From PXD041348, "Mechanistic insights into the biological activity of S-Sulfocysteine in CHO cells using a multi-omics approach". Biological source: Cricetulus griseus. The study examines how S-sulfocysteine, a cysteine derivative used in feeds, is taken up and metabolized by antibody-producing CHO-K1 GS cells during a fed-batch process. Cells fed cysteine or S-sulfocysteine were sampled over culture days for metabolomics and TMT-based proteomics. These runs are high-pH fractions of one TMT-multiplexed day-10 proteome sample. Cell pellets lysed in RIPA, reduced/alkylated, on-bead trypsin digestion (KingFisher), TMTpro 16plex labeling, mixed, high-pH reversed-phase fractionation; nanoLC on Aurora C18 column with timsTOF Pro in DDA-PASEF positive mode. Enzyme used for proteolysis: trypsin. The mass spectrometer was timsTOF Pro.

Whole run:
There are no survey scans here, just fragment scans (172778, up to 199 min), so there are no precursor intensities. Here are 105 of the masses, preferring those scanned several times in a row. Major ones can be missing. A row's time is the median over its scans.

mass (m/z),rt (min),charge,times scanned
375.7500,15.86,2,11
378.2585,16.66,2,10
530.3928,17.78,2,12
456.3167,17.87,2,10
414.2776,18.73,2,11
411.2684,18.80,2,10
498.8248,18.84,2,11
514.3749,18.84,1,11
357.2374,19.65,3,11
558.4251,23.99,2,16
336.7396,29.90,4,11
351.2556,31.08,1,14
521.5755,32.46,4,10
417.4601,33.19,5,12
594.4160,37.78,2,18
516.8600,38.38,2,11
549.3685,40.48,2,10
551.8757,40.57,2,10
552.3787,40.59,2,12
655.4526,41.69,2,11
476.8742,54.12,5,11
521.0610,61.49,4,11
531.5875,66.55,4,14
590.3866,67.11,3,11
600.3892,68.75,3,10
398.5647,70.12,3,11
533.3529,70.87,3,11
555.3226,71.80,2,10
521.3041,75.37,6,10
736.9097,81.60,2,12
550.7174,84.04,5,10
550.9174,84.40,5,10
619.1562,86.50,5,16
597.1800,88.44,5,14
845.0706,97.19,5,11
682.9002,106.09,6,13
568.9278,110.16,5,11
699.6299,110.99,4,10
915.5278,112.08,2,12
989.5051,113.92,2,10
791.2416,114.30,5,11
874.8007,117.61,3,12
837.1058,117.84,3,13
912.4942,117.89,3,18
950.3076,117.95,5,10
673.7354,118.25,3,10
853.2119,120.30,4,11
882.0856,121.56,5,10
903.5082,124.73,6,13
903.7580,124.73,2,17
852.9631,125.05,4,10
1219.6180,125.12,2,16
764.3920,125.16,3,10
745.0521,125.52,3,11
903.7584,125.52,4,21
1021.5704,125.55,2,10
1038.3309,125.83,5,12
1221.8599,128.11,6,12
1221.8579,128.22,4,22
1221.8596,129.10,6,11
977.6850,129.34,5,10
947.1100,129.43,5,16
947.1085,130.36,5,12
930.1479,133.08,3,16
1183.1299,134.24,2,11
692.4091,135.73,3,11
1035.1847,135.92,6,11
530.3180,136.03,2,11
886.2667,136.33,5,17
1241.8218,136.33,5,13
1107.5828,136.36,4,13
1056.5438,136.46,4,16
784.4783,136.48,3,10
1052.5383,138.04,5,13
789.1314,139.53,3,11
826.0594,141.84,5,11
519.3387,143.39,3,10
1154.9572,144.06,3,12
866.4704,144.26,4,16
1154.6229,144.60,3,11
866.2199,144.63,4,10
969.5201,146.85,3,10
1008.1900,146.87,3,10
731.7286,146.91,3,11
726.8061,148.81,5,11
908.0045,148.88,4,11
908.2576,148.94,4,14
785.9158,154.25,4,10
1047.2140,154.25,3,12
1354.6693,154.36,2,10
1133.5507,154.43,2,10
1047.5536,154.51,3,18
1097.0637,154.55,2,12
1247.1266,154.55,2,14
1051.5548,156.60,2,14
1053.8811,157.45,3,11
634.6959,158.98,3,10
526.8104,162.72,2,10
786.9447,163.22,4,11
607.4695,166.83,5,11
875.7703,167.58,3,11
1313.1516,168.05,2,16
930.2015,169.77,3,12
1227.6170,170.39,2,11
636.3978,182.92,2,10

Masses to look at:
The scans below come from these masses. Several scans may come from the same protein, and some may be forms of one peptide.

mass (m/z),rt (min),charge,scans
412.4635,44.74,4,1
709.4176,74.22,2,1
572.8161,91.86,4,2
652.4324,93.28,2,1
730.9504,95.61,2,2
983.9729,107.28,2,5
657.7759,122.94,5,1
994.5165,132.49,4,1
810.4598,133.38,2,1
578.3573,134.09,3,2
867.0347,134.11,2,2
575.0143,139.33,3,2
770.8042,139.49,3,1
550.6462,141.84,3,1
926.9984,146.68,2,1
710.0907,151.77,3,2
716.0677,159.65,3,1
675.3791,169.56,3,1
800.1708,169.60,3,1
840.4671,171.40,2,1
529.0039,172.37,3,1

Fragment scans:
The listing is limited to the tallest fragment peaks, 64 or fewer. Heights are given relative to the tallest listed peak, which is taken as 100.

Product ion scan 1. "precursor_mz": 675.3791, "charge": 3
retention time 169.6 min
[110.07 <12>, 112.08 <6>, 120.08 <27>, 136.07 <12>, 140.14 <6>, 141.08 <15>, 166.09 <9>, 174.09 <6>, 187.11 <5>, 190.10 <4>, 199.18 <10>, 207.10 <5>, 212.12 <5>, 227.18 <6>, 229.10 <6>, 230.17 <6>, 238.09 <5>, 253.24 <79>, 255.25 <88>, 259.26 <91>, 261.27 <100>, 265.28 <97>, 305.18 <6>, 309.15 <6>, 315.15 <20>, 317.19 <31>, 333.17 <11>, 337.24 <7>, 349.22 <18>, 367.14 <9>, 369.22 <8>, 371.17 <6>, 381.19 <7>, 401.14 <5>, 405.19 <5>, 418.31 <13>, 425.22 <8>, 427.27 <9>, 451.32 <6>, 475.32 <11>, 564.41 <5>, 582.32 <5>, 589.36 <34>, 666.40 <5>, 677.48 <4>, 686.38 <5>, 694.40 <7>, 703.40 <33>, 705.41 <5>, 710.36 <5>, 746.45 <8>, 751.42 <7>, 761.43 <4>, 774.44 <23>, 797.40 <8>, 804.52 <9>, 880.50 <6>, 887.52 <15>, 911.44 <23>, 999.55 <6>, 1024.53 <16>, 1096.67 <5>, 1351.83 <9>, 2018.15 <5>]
Marked peaks: y6 = 710.36, y7 = 797.40, y8 = 911.44, y9 = 1024.53, b2 = 475.32, b3 = 589.36, b4 = 703.40, b5 = 774.44, b6 = 887.52, b4-NH3 = 686.38, b8-NH3 = 1096.67, a5 = 746.45, immonium F = 120.08
Putative peptide: [TMTpro]-LGNNALLLNSVMSAFR
ID confidence: almost certain
Protein: VPS35 endosomal protein-sorting factor-like (A0A8C2MYP2)

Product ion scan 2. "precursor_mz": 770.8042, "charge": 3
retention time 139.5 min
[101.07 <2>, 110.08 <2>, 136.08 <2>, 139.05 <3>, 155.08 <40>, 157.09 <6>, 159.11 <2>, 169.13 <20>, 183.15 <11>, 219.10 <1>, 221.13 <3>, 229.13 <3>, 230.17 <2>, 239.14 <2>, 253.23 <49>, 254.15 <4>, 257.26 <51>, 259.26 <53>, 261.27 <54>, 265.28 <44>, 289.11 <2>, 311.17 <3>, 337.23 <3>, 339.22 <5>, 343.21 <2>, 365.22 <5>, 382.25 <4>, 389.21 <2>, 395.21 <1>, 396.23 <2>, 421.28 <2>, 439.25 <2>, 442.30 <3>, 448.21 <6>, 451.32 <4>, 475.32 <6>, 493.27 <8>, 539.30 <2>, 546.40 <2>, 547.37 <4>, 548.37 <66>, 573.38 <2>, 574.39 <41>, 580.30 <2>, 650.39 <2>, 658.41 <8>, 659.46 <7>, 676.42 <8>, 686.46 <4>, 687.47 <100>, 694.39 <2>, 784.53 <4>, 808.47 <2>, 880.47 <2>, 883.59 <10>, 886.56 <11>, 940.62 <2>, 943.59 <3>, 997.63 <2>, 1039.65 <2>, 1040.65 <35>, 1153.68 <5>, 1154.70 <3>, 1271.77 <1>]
Marked peaks: y1 = 451.32, y2 = 548.37, y3 = 676.42, y5 = 886.56, y6 = 943.59, y7 = 1040.65, y17+++ = 650.39, b2 = 475.32, b3 = 574.39, b4 = 687.47, b5 = 784.53, b6 = 883.59, b7 = 940.62, b8 = 997.63, y3-H2O = 658.41, b10-H2O = 1153.68, a3 = 546.40, PVG internal = 254.15, GGSS internal = 289.11, PVGG internal = 311.17, PGPL internal = 365.22, PGPLQ internal = 493.27, immonium Q = 101.07
Putative peptide: [TMTpro]-GLVLPVGGSSVPGPLQPK[TMTpro]
ID confidence: almost certain
Protein: Mediator of RNA polymerase II transcription subunit 25 (Med25, A0A9J7G4X6)

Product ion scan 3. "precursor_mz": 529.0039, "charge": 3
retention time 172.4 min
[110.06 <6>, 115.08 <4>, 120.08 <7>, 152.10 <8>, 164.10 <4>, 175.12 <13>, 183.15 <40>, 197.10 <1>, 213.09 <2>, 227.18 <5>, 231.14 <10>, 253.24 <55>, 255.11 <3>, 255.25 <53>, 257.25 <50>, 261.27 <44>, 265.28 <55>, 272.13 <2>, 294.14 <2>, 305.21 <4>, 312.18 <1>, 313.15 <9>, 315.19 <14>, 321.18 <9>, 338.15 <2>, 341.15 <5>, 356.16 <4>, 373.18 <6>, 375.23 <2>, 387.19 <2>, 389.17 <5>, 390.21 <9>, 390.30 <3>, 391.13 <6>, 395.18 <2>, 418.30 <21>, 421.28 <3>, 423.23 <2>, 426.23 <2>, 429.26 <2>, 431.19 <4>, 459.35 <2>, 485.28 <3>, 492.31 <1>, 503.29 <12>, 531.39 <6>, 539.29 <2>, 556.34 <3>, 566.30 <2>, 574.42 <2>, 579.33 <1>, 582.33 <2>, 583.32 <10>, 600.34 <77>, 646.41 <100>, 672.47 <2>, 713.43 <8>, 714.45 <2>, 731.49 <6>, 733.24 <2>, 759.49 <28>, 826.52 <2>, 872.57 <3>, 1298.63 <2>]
Marked peaks: y3 = 390.21, y4 = 503.29, y5 = 600.34, y6 = 713.43, y7 = 826.52, b1 = 418.30, b2 = 531.39, b3 = 646.41, b4 = 759.49, b5 = 872.57, y2-NH3 = 272.13, y3-NH3 = 373.18, y4-H2O = 485.28, y5-H2O = 582.33, y5-NH3 = 583.32, a1 = 390.30, a4 = 731.49, PLTN internal = 426.23, tag ion = 305.21
Putative peptide: [TMTpro]-ILDLLIPLTNR
ID confidence: almost certain
Protein: Ankyrin repeat and SOCS box-containing 3 (Asb3, A0A8C2QC95)

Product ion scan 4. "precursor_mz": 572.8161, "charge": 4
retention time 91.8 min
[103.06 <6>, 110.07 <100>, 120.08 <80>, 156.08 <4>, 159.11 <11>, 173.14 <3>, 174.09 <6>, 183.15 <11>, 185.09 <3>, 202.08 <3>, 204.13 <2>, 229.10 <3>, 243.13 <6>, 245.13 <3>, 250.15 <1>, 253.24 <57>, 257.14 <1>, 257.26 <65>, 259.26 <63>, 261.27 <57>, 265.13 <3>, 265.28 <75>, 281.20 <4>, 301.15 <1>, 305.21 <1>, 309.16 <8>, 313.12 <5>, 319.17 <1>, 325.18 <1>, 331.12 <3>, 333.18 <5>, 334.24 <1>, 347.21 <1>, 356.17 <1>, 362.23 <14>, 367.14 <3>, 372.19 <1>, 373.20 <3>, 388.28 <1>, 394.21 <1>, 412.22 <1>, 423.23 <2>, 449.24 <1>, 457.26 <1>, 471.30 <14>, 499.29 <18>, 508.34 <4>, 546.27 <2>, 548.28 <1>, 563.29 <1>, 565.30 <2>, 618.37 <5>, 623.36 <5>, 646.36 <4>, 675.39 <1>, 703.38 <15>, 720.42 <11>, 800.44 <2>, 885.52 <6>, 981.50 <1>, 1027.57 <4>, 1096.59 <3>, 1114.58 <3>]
Marked peaks: y2 = 508.34, y3 = 623.36, y4 = 720.42, b1 = 362.23, b2 = 499.29, b2++ = 250.15, b3 = 646.36, b4 = 703.38, b5 = 800.44, b6++ = 457.26, b7 = 1027.57, b8 = 1114.58, b8-H2O = 1096.59, a1 = 334.24, a2 = 471.30, a3 = 618.37, a4 = 675.39, NSV internal = 301.15, AFH internal = 356.17, NSVA internal = 372.19, immonium H = 110.07, immonium F = 120.08, tag ion = 305.21
Putative peptide: [TMTpro]-GHFGPINSVAFHPDGK[TMTpro]
ID confidence: almost certain
Protein: Eukaryotic translation initiation factor 3 subunit I (Eif3i, A0A8C2MPX7)

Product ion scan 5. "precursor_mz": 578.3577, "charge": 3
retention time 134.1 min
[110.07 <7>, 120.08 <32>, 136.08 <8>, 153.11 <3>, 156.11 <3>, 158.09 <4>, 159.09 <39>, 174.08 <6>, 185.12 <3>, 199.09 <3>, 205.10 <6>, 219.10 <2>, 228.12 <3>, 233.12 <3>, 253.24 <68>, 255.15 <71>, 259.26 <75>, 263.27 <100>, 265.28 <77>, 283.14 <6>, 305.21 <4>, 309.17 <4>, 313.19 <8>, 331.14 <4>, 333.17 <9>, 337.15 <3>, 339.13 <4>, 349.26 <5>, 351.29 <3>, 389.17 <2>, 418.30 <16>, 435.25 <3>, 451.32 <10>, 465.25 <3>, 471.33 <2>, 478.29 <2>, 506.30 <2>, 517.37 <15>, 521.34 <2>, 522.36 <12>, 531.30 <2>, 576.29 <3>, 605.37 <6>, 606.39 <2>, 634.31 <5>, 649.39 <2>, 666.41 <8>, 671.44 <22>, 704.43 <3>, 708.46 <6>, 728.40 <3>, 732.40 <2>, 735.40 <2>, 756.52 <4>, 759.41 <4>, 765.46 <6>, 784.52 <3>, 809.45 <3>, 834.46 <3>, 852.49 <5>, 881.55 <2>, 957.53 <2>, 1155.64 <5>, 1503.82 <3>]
Marked peaks: y1 = 451.32, y2 = 522.36, y4 = 765.46, y5 = 852.49, b1 = 418.30, b2 = 517.37, b4 = 671.44, b5 = 784.52, y10-H2O++ = 649.39, a5 = 756.52, immonium W = 159.09, tag ion = 305.21
Putative peptide: [TMTpro]-IVPGLPSGWAK[TMTpro]
ID confidence: almost certain
Protein: Ubiquitin carboxyl-terminal hydrolase 8 (Usp8, G3H049)

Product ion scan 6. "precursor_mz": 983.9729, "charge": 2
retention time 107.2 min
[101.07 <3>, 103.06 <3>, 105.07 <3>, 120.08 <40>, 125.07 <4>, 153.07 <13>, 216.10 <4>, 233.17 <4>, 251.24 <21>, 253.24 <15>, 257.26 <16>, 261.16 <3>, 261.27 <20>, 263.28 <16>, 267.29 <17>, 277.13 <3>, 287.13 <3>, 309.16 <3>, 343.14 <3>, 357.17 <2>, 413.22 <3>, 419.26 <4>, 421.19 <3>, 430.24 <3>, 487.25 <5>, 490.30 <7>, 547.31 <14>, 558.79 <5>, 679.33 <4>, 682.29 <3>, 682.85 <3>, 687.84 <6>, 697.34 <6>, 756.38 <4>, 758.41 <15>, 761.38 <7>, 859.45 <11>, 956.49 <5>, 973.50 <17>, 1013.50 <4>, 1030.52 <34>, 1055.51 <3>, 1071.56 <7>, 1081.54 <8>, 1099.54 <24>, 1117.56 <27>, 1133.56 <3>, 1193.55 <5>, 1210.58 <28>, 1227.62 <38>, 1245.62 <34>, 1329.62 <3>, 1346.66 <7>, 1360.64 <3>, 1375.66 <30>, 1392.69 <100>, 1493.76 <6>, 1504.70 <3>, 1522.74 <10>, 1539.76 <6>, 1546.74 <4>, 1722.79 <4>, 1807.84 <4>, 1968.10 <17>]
Marked peaks: none
Putative peptide: unknown

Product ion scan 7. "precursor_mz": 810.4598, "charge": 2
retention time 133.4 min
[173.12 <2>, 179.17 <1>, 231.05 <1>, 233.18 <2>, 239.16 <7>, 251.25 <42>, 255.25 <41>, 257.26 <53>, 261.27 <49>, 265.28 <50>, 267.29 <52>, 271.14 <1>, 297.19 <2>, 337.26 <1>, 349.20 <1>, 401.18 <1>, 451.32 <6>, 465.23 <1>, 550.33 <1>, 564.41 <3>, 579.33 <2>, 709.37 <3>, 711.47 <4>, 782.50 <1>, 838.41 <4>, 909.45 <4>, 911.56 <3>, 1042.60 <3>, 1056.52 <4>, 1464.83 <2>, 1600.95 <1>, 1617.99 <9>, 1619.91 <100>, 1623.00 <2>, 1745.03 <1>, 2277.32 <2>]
Marked peaks: y1 = 451.32, y2 = 564.41, y3 = 711.47, y4 = 782.50, y5 = 911.56, y6 = 1042.60, b3 = 709.37, b4 = 838.41, b5 = 909.45, b6 = 1056.52, a2 = 550.33, prec = 1619.91
Putative peptide: [TMTpro]-C[Carbamidomethyl]IMEAFIK[TMTpro]
ID confidence: highly likely
Protein: VPS35 endosomal protein-sorting factor-like (A0A8C2MYP2)

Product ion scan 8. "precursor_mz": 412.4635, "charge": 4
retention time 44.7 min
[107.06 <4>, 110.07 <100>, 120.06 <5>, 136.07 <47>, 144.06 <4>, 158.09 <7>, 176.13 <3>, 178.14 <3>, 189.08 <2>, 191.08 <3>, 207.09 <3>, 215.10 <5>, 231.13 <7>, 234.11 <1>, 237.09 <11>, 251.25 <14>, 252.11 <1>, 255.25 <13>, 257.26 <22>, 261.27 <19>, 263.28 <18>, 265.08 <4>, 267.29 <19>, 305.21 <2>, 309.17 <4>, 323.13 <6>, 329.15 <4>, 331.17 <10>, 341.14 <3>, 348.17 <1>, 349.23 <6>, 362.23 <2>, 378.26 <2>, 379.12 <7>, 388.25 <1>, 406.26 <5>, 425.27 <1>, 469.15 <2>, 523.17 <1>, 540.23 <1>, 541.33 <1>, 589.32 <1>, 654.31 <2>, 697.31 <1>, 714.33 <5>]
Marked peaks: y3 = 425.27, y5 = 714.33, b1 = 406.26, y1-NH3 = 158.09, y5-NH3 = 697.31, a1 = 378.26, a2 = 541.33, immonium H = 110.07, immonium Y = 136.07, tag ion = 305.21
Putative peptide: [TMTpro]-TYINHC[Carbamidomethyl]ELHR
ID confidence: highly likely
Protein: Follistatin-related protein 1 (I79_007438, G3HAI3)

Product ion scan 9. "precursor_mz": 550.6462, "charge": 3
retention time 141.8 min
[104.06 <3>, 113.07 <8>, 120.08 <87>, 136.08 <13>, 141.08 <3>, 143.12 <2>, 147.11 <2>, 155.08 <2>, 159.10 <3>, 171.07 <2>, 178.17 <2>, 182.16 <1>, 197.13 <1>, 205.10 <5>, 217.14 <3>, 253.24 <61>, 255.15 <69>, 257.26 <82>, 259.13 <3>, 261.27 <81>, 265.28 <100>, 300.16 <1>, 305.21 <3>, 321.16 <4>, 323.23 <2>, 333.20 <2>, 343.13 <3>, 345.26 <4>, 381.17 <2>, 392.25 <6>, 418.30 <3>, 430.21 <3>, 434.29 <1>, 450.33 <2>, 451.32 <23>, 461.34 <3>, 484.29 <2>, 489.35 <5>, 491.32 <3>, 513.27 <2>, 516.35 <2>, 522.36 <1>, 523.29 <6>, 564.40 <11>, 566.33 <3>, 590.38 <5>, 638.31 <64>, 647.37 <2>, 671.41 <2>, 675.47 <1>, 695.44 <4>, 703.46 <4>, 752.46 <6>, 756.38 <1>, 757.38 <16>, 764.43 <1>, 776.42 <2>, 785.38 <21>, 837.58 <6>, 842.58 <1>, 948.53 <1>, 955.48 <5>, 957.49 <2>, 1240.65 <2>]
Marked peaks: y1 = 451.32, y2 = 564.40, y3 = 695.44, y4 = 752.46, b1 = 392.25, b2 = 523.29, b3 = 638.31, b4 = 785.38, b6 = 955.48, y1-NH3 = 434.29, a4 = 757.38, immonium F = 120.08, tag ion = 305.21
Putative peptide: [TMTpro]-SMDFIGMIK[TMTpro]
ID confidence: almost certain
Protein: VPS35 endosomal protein-sorting factor-like (A0A8C2MYP2)

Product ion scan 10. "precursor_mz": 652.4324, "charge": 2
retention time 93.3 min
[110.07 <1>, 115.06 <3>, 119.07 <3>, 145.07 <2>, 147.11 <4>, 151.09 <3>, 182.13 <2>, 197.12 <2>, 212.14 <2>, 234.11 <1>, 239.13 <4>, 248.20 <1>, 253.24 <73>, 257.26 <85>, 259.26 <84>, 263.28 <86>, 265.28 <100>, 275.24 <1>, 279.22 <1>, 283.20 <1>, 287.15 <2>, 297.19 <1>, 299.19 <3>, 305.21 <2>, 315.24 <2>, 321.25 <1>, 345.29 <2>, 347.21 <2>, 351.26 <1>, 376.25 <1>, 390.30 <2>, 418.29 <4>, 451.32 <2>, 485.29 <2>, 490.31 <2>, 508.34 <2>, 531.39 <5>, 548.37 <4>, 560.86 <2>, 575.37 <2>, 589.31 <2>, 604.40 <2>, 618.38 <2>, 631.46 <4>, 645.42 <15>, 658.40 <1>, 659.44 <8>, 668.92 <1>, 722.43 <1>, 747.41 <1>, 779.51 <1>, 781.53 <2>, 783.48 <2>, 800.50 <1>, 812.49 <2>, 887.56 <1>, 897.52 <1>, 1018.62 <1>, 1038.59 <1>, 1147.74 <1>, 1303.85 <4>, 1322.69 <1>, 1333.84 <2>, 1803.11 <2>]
Marked peaks: none
Putative peptide: no peptide assigned

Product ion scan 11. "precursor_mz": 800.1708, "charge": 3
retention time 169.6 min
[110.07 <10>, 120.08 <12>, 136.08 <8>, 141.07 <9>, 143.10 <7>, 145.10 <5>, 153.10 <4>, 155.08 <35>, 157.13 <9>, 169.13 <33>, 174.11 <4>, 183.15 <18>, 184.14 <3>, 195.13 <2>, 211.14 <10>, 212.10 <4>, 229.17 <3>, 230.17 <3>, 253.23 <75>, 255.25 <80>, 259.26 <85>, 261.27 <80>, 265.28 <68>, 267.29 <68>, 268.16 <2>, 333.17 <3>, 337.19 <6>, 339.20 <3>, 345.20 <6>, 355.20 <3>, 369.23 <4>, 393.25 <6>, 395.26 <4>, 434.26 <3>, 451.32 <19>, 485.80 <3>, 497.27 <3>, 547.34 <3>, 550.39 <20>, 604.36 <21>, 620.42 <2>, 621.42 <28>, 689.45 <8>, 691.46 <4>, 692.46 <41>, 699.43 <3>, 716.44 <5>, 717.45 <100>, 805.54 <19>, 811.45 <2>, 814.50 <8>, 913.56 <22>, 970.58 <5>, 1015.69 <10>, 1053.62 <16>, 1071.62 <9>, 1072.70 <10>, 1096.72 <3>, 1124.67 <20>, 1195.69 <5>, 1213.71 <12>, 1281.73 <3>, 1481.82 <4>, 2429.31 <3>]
Marked peaks: y1 = 451.32, y2 = 550.39, y3 = 621.42, y4 = 692.46, y5 = 805.54, y7 = 1015.69, y8 = 1072.70, b1 = 434.26, b2 = 547.34, b3 = 604.36, b4 = 717.45, b5 = 814.50, b6 = 913.56, b7 = 970.58, b8 = 1071.62, b10 = 1213.71, b4-H2O = 699.43, b8-H2O = 1053.62, b9-H2O = 1124.67, b10-H2O = 1195.69, a4 = 689.45, PIIA internal = 395.26, PVGTAA internal = 497.27
Putative peptide: [TMTpro]-ELGLPVGTAAIGPIIAAVK[TMTpro]
ID confidence: almost certain
Protein: Zinc phosphodiesterase ELAC protein 2 (Elac2, A0A9J7GFK2)

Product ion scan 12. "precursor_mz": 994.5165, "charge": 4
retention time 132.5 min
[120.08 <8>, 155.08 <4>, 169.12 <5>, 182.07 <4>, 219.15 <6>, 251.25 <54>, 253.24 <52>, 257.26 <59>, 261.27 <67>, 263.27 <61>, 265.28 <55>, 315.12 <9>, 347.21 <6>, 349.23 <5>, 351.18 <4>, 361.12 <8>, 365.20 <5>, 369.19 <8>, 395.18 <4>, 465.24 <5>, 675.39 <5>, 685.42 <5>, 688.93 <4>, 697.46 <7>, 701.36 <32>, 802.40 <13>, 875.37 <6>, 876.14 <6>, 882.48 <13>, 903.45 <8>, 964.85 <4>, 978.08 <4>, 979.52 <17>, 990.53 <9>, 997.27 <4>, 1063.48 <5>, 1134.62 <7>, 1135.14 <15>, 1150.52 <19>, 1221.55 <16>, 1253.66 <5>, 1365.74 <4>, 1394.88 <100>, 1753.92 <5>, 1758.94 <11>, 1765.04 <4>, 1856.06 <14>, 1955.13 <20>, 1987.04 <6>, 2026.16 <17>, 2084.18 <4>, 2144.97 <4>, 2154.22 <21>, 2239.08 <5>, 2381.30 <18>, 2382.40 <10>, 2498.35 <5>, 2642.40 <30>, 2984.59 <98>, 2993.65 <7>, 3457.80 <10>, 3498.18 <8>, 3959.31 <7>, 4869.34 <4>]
Marked peaks: none
Putative peptide: unidentified

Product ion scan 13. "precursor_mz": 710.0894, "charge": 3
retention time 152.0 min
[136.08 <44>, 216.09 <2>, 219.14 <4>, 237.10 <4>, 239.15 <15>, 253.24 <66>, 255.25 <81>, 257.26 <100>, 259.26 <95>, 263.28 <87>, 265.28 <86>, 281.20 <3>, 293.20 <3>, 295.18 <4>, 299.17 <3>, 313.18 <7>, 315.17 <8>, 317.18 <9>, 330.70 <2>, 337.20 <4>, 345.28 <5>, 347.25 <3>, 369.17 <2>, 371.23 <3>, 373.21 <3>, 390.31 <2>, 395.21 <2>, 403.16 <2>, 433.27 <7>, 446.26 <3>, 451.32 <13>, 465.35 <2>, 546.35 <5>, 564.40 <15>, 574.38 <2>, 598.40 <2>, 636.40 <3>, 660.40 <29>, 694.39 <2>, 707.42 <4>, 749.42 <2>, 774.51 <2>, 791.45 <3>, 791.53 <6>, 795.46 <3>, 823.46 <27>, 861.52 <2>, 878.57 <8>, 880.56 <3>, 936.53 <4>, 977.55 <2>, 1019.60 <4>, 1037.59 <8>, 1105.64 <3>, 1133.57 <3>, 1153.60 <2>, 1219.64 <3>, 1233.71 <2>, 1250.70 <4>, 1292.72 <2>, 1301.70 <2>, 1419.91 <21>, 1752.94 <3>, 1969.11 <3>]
Marked peaks: y1 = 451.32, y2 = 564.40, y4 = 791.53, y5 = 878.57, b1 = 433.27, b2 = 546.35, b3 = 660.40, b4 = 823.46, b5 = 936.53, b6 = 1037.59, b8 = 1250.70, y4-NH3 = 774.51, a4 = 795.46, immonium Y = 136.08
Putative peptide: [TMTpro]-QLNYLTNVSNLLK[TMTpro]
ID confidence: almost certain
Protein: Centromere protein Q (Cenpq, G3I6B1)

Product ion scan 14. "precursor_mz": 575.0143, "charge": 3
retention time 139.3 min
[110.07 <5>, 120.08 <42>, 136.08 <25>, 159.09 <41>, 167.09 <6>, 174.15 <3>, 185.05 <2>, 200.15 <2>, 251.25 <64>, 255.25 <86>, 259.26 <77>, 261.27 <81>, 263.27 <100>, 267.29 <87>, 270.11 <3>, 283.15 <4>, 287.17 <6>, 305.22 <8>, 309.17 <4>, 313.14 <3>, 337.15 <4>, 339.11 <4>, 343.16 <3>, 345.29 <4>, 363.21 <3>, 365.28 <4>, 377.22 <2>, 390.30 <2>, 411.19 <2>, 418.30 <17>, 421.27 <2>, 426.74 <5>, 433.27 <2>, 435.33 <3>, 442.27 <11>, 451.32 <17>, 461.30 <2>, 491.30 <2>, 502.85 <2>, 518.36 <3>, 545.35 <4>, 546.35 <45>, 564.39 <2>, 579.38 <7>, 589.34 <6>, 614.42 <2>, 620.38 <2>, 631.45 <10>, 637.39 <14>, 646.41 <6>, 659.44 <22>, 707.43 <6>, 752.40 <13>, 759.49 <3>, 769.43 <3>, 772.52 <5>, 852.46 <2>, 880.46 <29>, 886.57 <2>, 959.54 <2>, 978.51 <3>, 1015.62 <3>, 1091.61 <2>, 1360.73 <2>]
Marked peaks: y1 = 451.32, y2 = 637.39, y7++ = 589.34, b1 = 418.30, b2 = 546.35, b3 = 659.44, b4 = 772.52, b5 = 886.57, b6 = 1015.62, y2-NH3 = 620.38, a1 = 390.30, a2 = 518.36, a3 = 631.45, immonium W = 159.09, tag ion = 305.22
Putative peptide: [TMTpro]-LQILNEAWK[TMTpro]
ID confidence: almost certain
Protein: VPS35 endosomal protein-sorting factor-like (A0A8C2MYP2)

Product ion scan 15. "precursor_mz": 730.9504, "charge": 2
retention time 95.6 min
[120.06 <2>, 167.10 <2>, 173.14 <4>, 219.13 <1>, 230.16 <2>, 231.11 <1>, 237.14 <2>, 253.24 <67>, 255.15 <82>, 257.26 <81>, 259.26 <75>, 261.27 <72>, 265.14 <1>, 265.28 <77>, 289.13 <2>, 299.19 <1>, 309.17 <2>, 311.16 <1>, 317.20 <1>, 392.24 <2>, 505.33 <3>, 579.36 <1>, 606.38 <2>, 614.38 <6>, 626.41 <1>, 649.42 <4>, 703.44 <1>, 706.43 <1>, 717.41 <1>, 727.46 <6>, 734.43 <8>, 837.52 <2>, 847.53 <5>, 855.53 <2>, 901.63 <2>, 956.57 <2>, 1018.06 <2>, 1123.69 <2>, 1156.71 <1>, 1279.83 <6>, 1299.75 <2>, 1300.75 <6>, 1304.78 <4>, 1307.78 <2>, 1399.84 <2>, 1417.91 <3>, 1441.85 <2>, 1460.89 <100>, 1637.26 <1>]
Marked peaks: y2 = 614.38, y3 = 727.46, y4 = 855.53, y5 = 956.57, b1 = 392.24, b2 = 505.33, b3 = 606.38, b4 = 734.43, b5 = 847.53, b6 = 1279.83, b4-NH3 = 717.41, prec = 1460.89
Putative peptide: [TMTpro]-SITQIK[TMTpro]Y
ID confidence: highly likely
Protein: Eukaryotic translation initiation factor 3 subunit I (Eif3i, A0A8C2MPX7)

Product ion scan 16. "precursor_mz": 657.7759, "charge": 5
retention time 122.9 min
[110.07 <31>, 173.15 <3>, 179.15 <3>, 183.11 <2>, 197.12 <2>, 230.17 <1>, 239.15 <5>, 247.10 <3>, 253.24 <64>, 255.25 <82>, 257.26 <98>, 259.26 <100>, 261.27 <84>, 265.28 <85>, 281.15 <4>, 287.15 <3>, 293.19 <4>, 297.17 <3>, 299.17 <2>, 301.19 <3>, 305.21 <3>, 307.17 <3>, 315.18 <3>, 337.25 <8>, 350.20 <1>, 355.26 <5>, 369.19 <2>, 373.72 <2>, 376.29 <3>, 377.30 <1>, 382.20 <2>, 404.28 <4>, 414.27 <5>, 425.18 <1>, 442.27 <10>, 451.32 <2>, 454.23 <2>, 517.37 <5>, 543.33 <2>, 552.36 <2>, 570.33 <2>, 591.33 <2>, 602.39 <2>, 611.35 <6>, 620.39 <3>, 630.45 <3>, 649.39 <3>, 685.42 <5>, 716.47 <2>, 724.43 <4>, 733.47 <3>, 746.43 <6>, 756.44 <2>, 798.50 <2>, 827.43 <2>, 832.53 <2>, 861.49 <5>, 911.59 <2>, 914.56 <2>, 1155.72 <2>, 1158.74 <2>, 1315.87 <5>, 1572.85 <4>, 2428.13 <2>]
Marked peaks: y1 = 451.32, y2 = 611.35, y3 = 724.43, y4 = 861.49, b1 = 442.27, b2 = 570.33, b4 = 827.43, b8 = 1572.85, b5-NH3++ = 454.23, immonium H = 110.07
Putative peptide: [TMTpro]-HQQEPTK[TMTpro]DPVILNALMHIC[Carbamidomethyl]K[TMTpro]
ID confidence: highly likely
Protein: VPS35 endosomal protein-sorting factor-like (A0A8C2MYP2)

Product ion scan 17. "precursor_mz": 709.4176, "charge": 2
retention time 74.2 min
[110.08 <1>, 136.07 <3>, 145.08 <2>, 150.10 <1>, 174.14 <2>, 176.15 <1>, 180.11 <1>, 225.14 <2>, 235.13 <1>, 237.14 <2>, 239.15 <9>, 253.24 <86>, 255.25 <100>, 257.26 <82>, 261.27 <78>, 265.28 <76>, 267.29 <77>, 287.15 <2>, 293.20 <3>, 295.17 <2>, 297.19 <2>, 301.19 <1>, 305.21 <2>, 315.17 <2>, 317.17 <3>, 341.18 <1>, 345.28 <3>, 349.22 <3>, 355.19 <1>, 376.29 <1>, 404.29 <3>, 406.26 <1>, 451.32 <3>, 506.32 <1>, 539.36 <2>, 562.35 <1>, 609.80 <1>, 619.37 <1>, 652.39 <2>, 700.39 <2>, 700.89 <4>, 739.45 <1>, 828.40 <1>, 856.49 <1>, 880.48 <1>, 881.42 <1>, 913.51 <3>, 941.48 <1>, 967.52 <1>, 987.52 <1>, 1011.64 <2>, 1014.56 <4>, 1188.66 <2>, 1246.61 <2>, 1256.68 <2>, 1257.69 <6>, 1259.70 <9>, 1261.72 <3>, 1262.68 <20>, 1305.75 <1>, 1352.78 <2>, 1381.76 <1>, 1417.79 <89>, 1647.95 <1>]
Marked peaks: y1 = 451.32, y3 = 652.39, y5 = 856.49, y6 = 913.51, y7 = 1014.56, b1 = 404.29, b3 = 562.35, b4 = 619.37, b6 = 880.48, b7 = 967.52, a1 = 376.29, tag ion = 305.21
Putative peptide: [TMTpro]-VTGGFNSK[TMTpro]
ID confidence: highly likely
Protein: Pseudouridylate synthase 1 homolog (Pus1, A0A8C2MLU4)

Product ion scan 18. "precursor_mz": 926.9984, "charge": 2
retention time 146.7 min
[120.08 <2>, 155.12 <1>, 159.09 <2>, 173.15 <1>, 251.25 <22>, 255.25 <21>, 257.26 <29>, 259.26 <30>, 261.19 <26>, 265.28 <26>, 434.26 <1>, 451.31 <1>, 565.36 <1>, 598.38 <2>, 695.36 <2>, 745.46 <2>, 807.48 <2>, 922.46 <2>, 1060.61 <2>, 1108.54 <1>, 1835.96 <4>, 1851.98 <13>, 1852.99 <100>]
Marked peaks: y1 = 451.31, y2 = 598.38, y3 = 745.46, b1 = 434.26, b5 = 922.46, b6 = 1108.54, prec = 1852.99, immonium F = 120.08, immonium W = 159.09
Putative peptide: [TMTpro]-ETC[Carbamidomethyl]LNWFFK[TMTpro]
ID confidence: highly likely
Protein: VPS35 endosomal protein-sorting factor-like (A0A8C2MYP2)

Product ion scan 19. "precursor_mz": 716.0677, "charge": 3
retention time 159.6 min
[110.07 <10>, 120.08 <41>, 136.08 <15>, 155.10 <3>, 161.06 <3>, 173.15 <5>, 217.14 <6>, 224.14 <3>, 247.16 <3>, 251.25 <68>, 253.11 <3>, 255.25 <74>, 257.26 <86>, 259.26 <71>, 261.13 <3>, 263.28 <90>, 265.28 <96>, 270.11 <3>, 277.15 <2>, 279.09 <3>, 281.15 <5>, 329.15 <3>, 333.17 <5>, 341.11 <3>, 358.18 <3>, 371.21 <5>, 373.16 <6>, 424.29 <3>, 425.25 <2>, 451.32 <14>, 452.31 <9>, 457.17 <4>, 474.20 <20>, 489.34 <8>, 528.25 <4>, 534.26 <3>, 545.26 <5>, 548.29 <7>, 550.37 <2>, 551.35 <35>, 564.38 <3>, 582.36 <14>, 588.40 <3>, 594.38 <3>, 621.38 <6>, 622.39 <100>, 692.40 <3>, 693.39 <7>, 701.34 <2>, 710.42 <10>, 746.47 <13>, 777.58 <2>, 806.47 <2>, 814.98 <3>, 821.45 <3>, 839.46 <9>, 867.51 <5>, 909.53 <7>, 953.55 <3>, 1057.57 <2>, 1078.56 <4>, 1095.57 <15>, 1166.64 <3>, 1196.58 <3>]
Marked peaks: y1 = 451.32, y2 = 582.36, y3 = 710.42, y4 = 839.46, y7 = 1166.64, b2 = 551.35, b3 = 622.39, b7 = 1095.57, y3-H2O = 692.40, y3-NH3 = 693.39, y4-H2O = 821.45, b7-NH3 = 1078.56, a1 = 424.29, NDV internal = 329.15, PFND internal = 474.20, immonium F = 120.08
Putative peptide: [TMTpro]-FVAPFNDVIEQMK[TMTpro]
ID confidence: almost certain
Protein: BRCA1-associated protein (Brap, G3H291)

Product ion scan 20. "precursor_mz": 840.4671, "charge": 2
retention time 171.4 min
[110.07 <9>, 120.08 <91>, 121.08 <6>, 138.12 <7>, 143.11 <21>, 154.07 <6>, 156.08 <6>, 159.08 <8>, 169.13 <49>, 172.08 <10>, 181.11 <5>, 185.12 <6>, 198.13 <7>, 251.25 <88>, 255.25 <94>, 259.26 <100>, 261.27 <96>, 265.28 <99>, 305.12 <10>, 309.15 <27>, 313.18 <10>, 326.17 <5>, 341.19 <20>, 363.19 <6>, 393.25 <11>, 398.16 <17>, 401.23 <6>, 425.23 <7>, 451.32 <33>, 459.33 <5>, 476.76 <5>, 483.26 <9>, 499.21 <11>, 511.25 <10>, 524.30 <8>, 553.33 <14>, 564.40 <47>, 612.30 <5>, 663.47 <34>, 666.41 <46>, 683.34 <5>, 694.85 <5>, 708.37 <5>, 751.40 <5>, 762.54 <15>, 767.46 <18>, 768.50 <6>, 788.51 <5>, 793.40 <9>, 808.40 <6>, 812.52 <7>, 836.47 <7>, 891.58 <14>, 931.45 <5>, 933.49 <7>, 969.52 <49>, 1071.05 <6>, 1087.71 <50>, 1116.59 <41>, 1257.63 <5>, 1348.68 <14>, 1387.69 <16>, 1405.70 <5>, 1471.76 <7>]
Marked peaks: none
Putative peptide: no confident match

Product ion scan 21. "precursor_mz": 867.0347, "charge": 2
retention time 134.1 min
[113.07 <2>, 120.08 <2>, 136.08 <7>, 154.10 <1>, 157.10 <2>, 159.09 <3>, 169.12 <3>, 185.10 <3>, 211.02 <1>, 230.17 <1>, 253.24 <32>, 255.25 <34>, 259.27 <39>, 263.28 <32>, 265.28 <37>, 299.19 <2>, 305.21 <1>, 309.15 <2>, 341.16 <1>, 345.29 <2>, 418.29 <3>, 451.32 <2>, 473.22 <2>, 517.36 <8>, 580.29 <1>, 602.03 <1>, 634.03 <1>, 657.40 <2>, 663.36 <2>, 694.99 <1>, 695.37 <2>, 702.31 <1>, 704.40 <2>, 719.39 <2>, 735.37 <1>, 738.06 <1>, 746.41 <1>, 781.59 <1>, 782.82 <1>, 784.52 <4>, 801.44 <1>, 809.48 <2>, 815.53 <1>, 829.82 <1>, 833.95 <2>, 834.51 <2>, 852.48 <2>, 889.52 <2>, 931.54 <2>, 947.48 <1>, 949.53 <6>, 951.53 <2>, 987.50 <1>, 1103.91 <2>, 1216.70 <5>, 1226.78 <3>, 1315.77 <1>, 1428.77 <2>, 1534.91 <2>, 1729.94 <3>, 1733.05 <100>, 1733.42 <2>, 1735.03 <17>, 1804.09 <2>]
The same neutral mass as scan 5, at another charge and at about the same time. Shared peaks include scan 5's b1, b2, b5, y1 and y5.
Marked peaks: y1 = 451.32, y5 = 852.48, y6 = 949.53, y9 = 1216.70, y10 = 1315.77, b1 = 418.29, b2 = 517.36, b5 = 784.52, prec = 1733.05, immonium W = 159.09, tag ion = 305.21
Putative peptide: [TMTpro]-IVPGLPSGWAK[TMTpro]
ID confidence: highly likely
Protein: Ubiquitin carboxyl-terminal hydrolase 8 (Usp8, G3H049)

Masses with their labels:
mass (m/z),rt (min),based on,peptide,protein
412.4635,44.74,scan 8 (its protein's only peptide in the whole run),[TMTpro]-TYINHC[Carbamidomethyl]ELHR,Follistatin-related protein 1 (G3HAI3) (rests on one peptide)
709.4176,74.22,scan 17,[TMTpro]-VTGGFNSK[TMTpro],Pus1
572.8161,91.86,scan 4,[TMTpro]-GHFGPINSVAFHPDGK[TMTpro],Eif3i
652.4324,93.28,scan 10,unknown,-
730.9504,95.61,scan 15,[TMTpro]-SITQIK[TMTpro]Y,Eif3i
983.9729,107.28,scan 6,unknown,-
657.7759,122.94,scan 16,[TMTpro]-HQQEPTK[TMTpro]DPVILNALMHIC[Carbamidomethyl]K[TMTpro],VPS35 endosomal protein-sorting factor-like (A0A8C2MYP2)
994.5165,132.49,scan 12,unknown,-
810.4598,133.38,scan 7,[TMTpro]-C[Carbamidomethyl]IMEAFIK[TMTpro],VPS35 endosomal protein-sorting factor-like (A0A8C2MYP2)
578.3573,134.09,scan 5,[TMTpro]-IVPGLPSGWAK[TMTpro],Usp8
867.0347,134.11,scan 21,[TMTpro]-IVPGLPSGWAK[TMTpro],Usp8
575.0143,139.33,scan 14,[TMTpro]-LQILNEAWK[TMTpro],VPS35 endosomal protein-sorting factor-like (A0A8C2MYP2)
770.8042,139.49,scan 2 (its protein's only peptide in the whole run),[TMTpro]-GLVLPVGGSSVPGPLQPK[TMTpro],Med25 (rests on one peptide)
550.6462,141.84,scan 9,[TMTpro]-SMDFIGMIK[TMTpro],VPS35 endosomal protein-sorting factor-like (A0A8C2MYP2)
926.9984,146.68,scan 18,[TMTpro]-ETC[Carbamidomethyl]LNWFFK[TMTpro],VPS35 endosomal protein-sorting factor-like (A0A8C2MYP2)
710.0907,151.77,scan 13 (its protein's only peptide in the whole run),[TMTpro]-QLNYLTNVSNLLK[TMTpro],Cenpq (rests on one peptide)
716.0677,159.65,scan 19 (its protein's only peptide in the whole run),[TMTpro]-FVAPFNDVIEQMK[TMTpro],Brap (rests on one peptide)
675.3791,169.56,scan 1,[TMTpro]-LGNNALLLNSVMSAFR,VPS35 endosomal protein-sorting factor-like (A0A8C2MYP2)
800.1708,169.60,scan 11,[TMTpro]-ELGLPVGTAAIGPIIAAVK[TMTpro],Elac2
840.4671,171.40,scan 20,unknown,-
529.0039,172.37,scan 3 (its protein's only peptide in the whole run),[TMTpro]-ILDLLIPLTNR,Asb3 (rests on one peptide)

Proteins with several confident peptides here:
- Scans 1, 7, 9, 14, 16 and 18: 6 peptides of VPS35 endosomal protein-sorting factor-like (A0A8C2MYP2). These scans cover residues 318-326, 464-479, 487-495, 526-534 and 631-658 of its 1015 residues.
- Scans 4 and 15: 2 peptides of Eukaryotic translation initiation factor 3 subunit I (Eif3i, A0A8C2MPX7). These scans cover residues 21-27 and 292-307 of its 334 residues.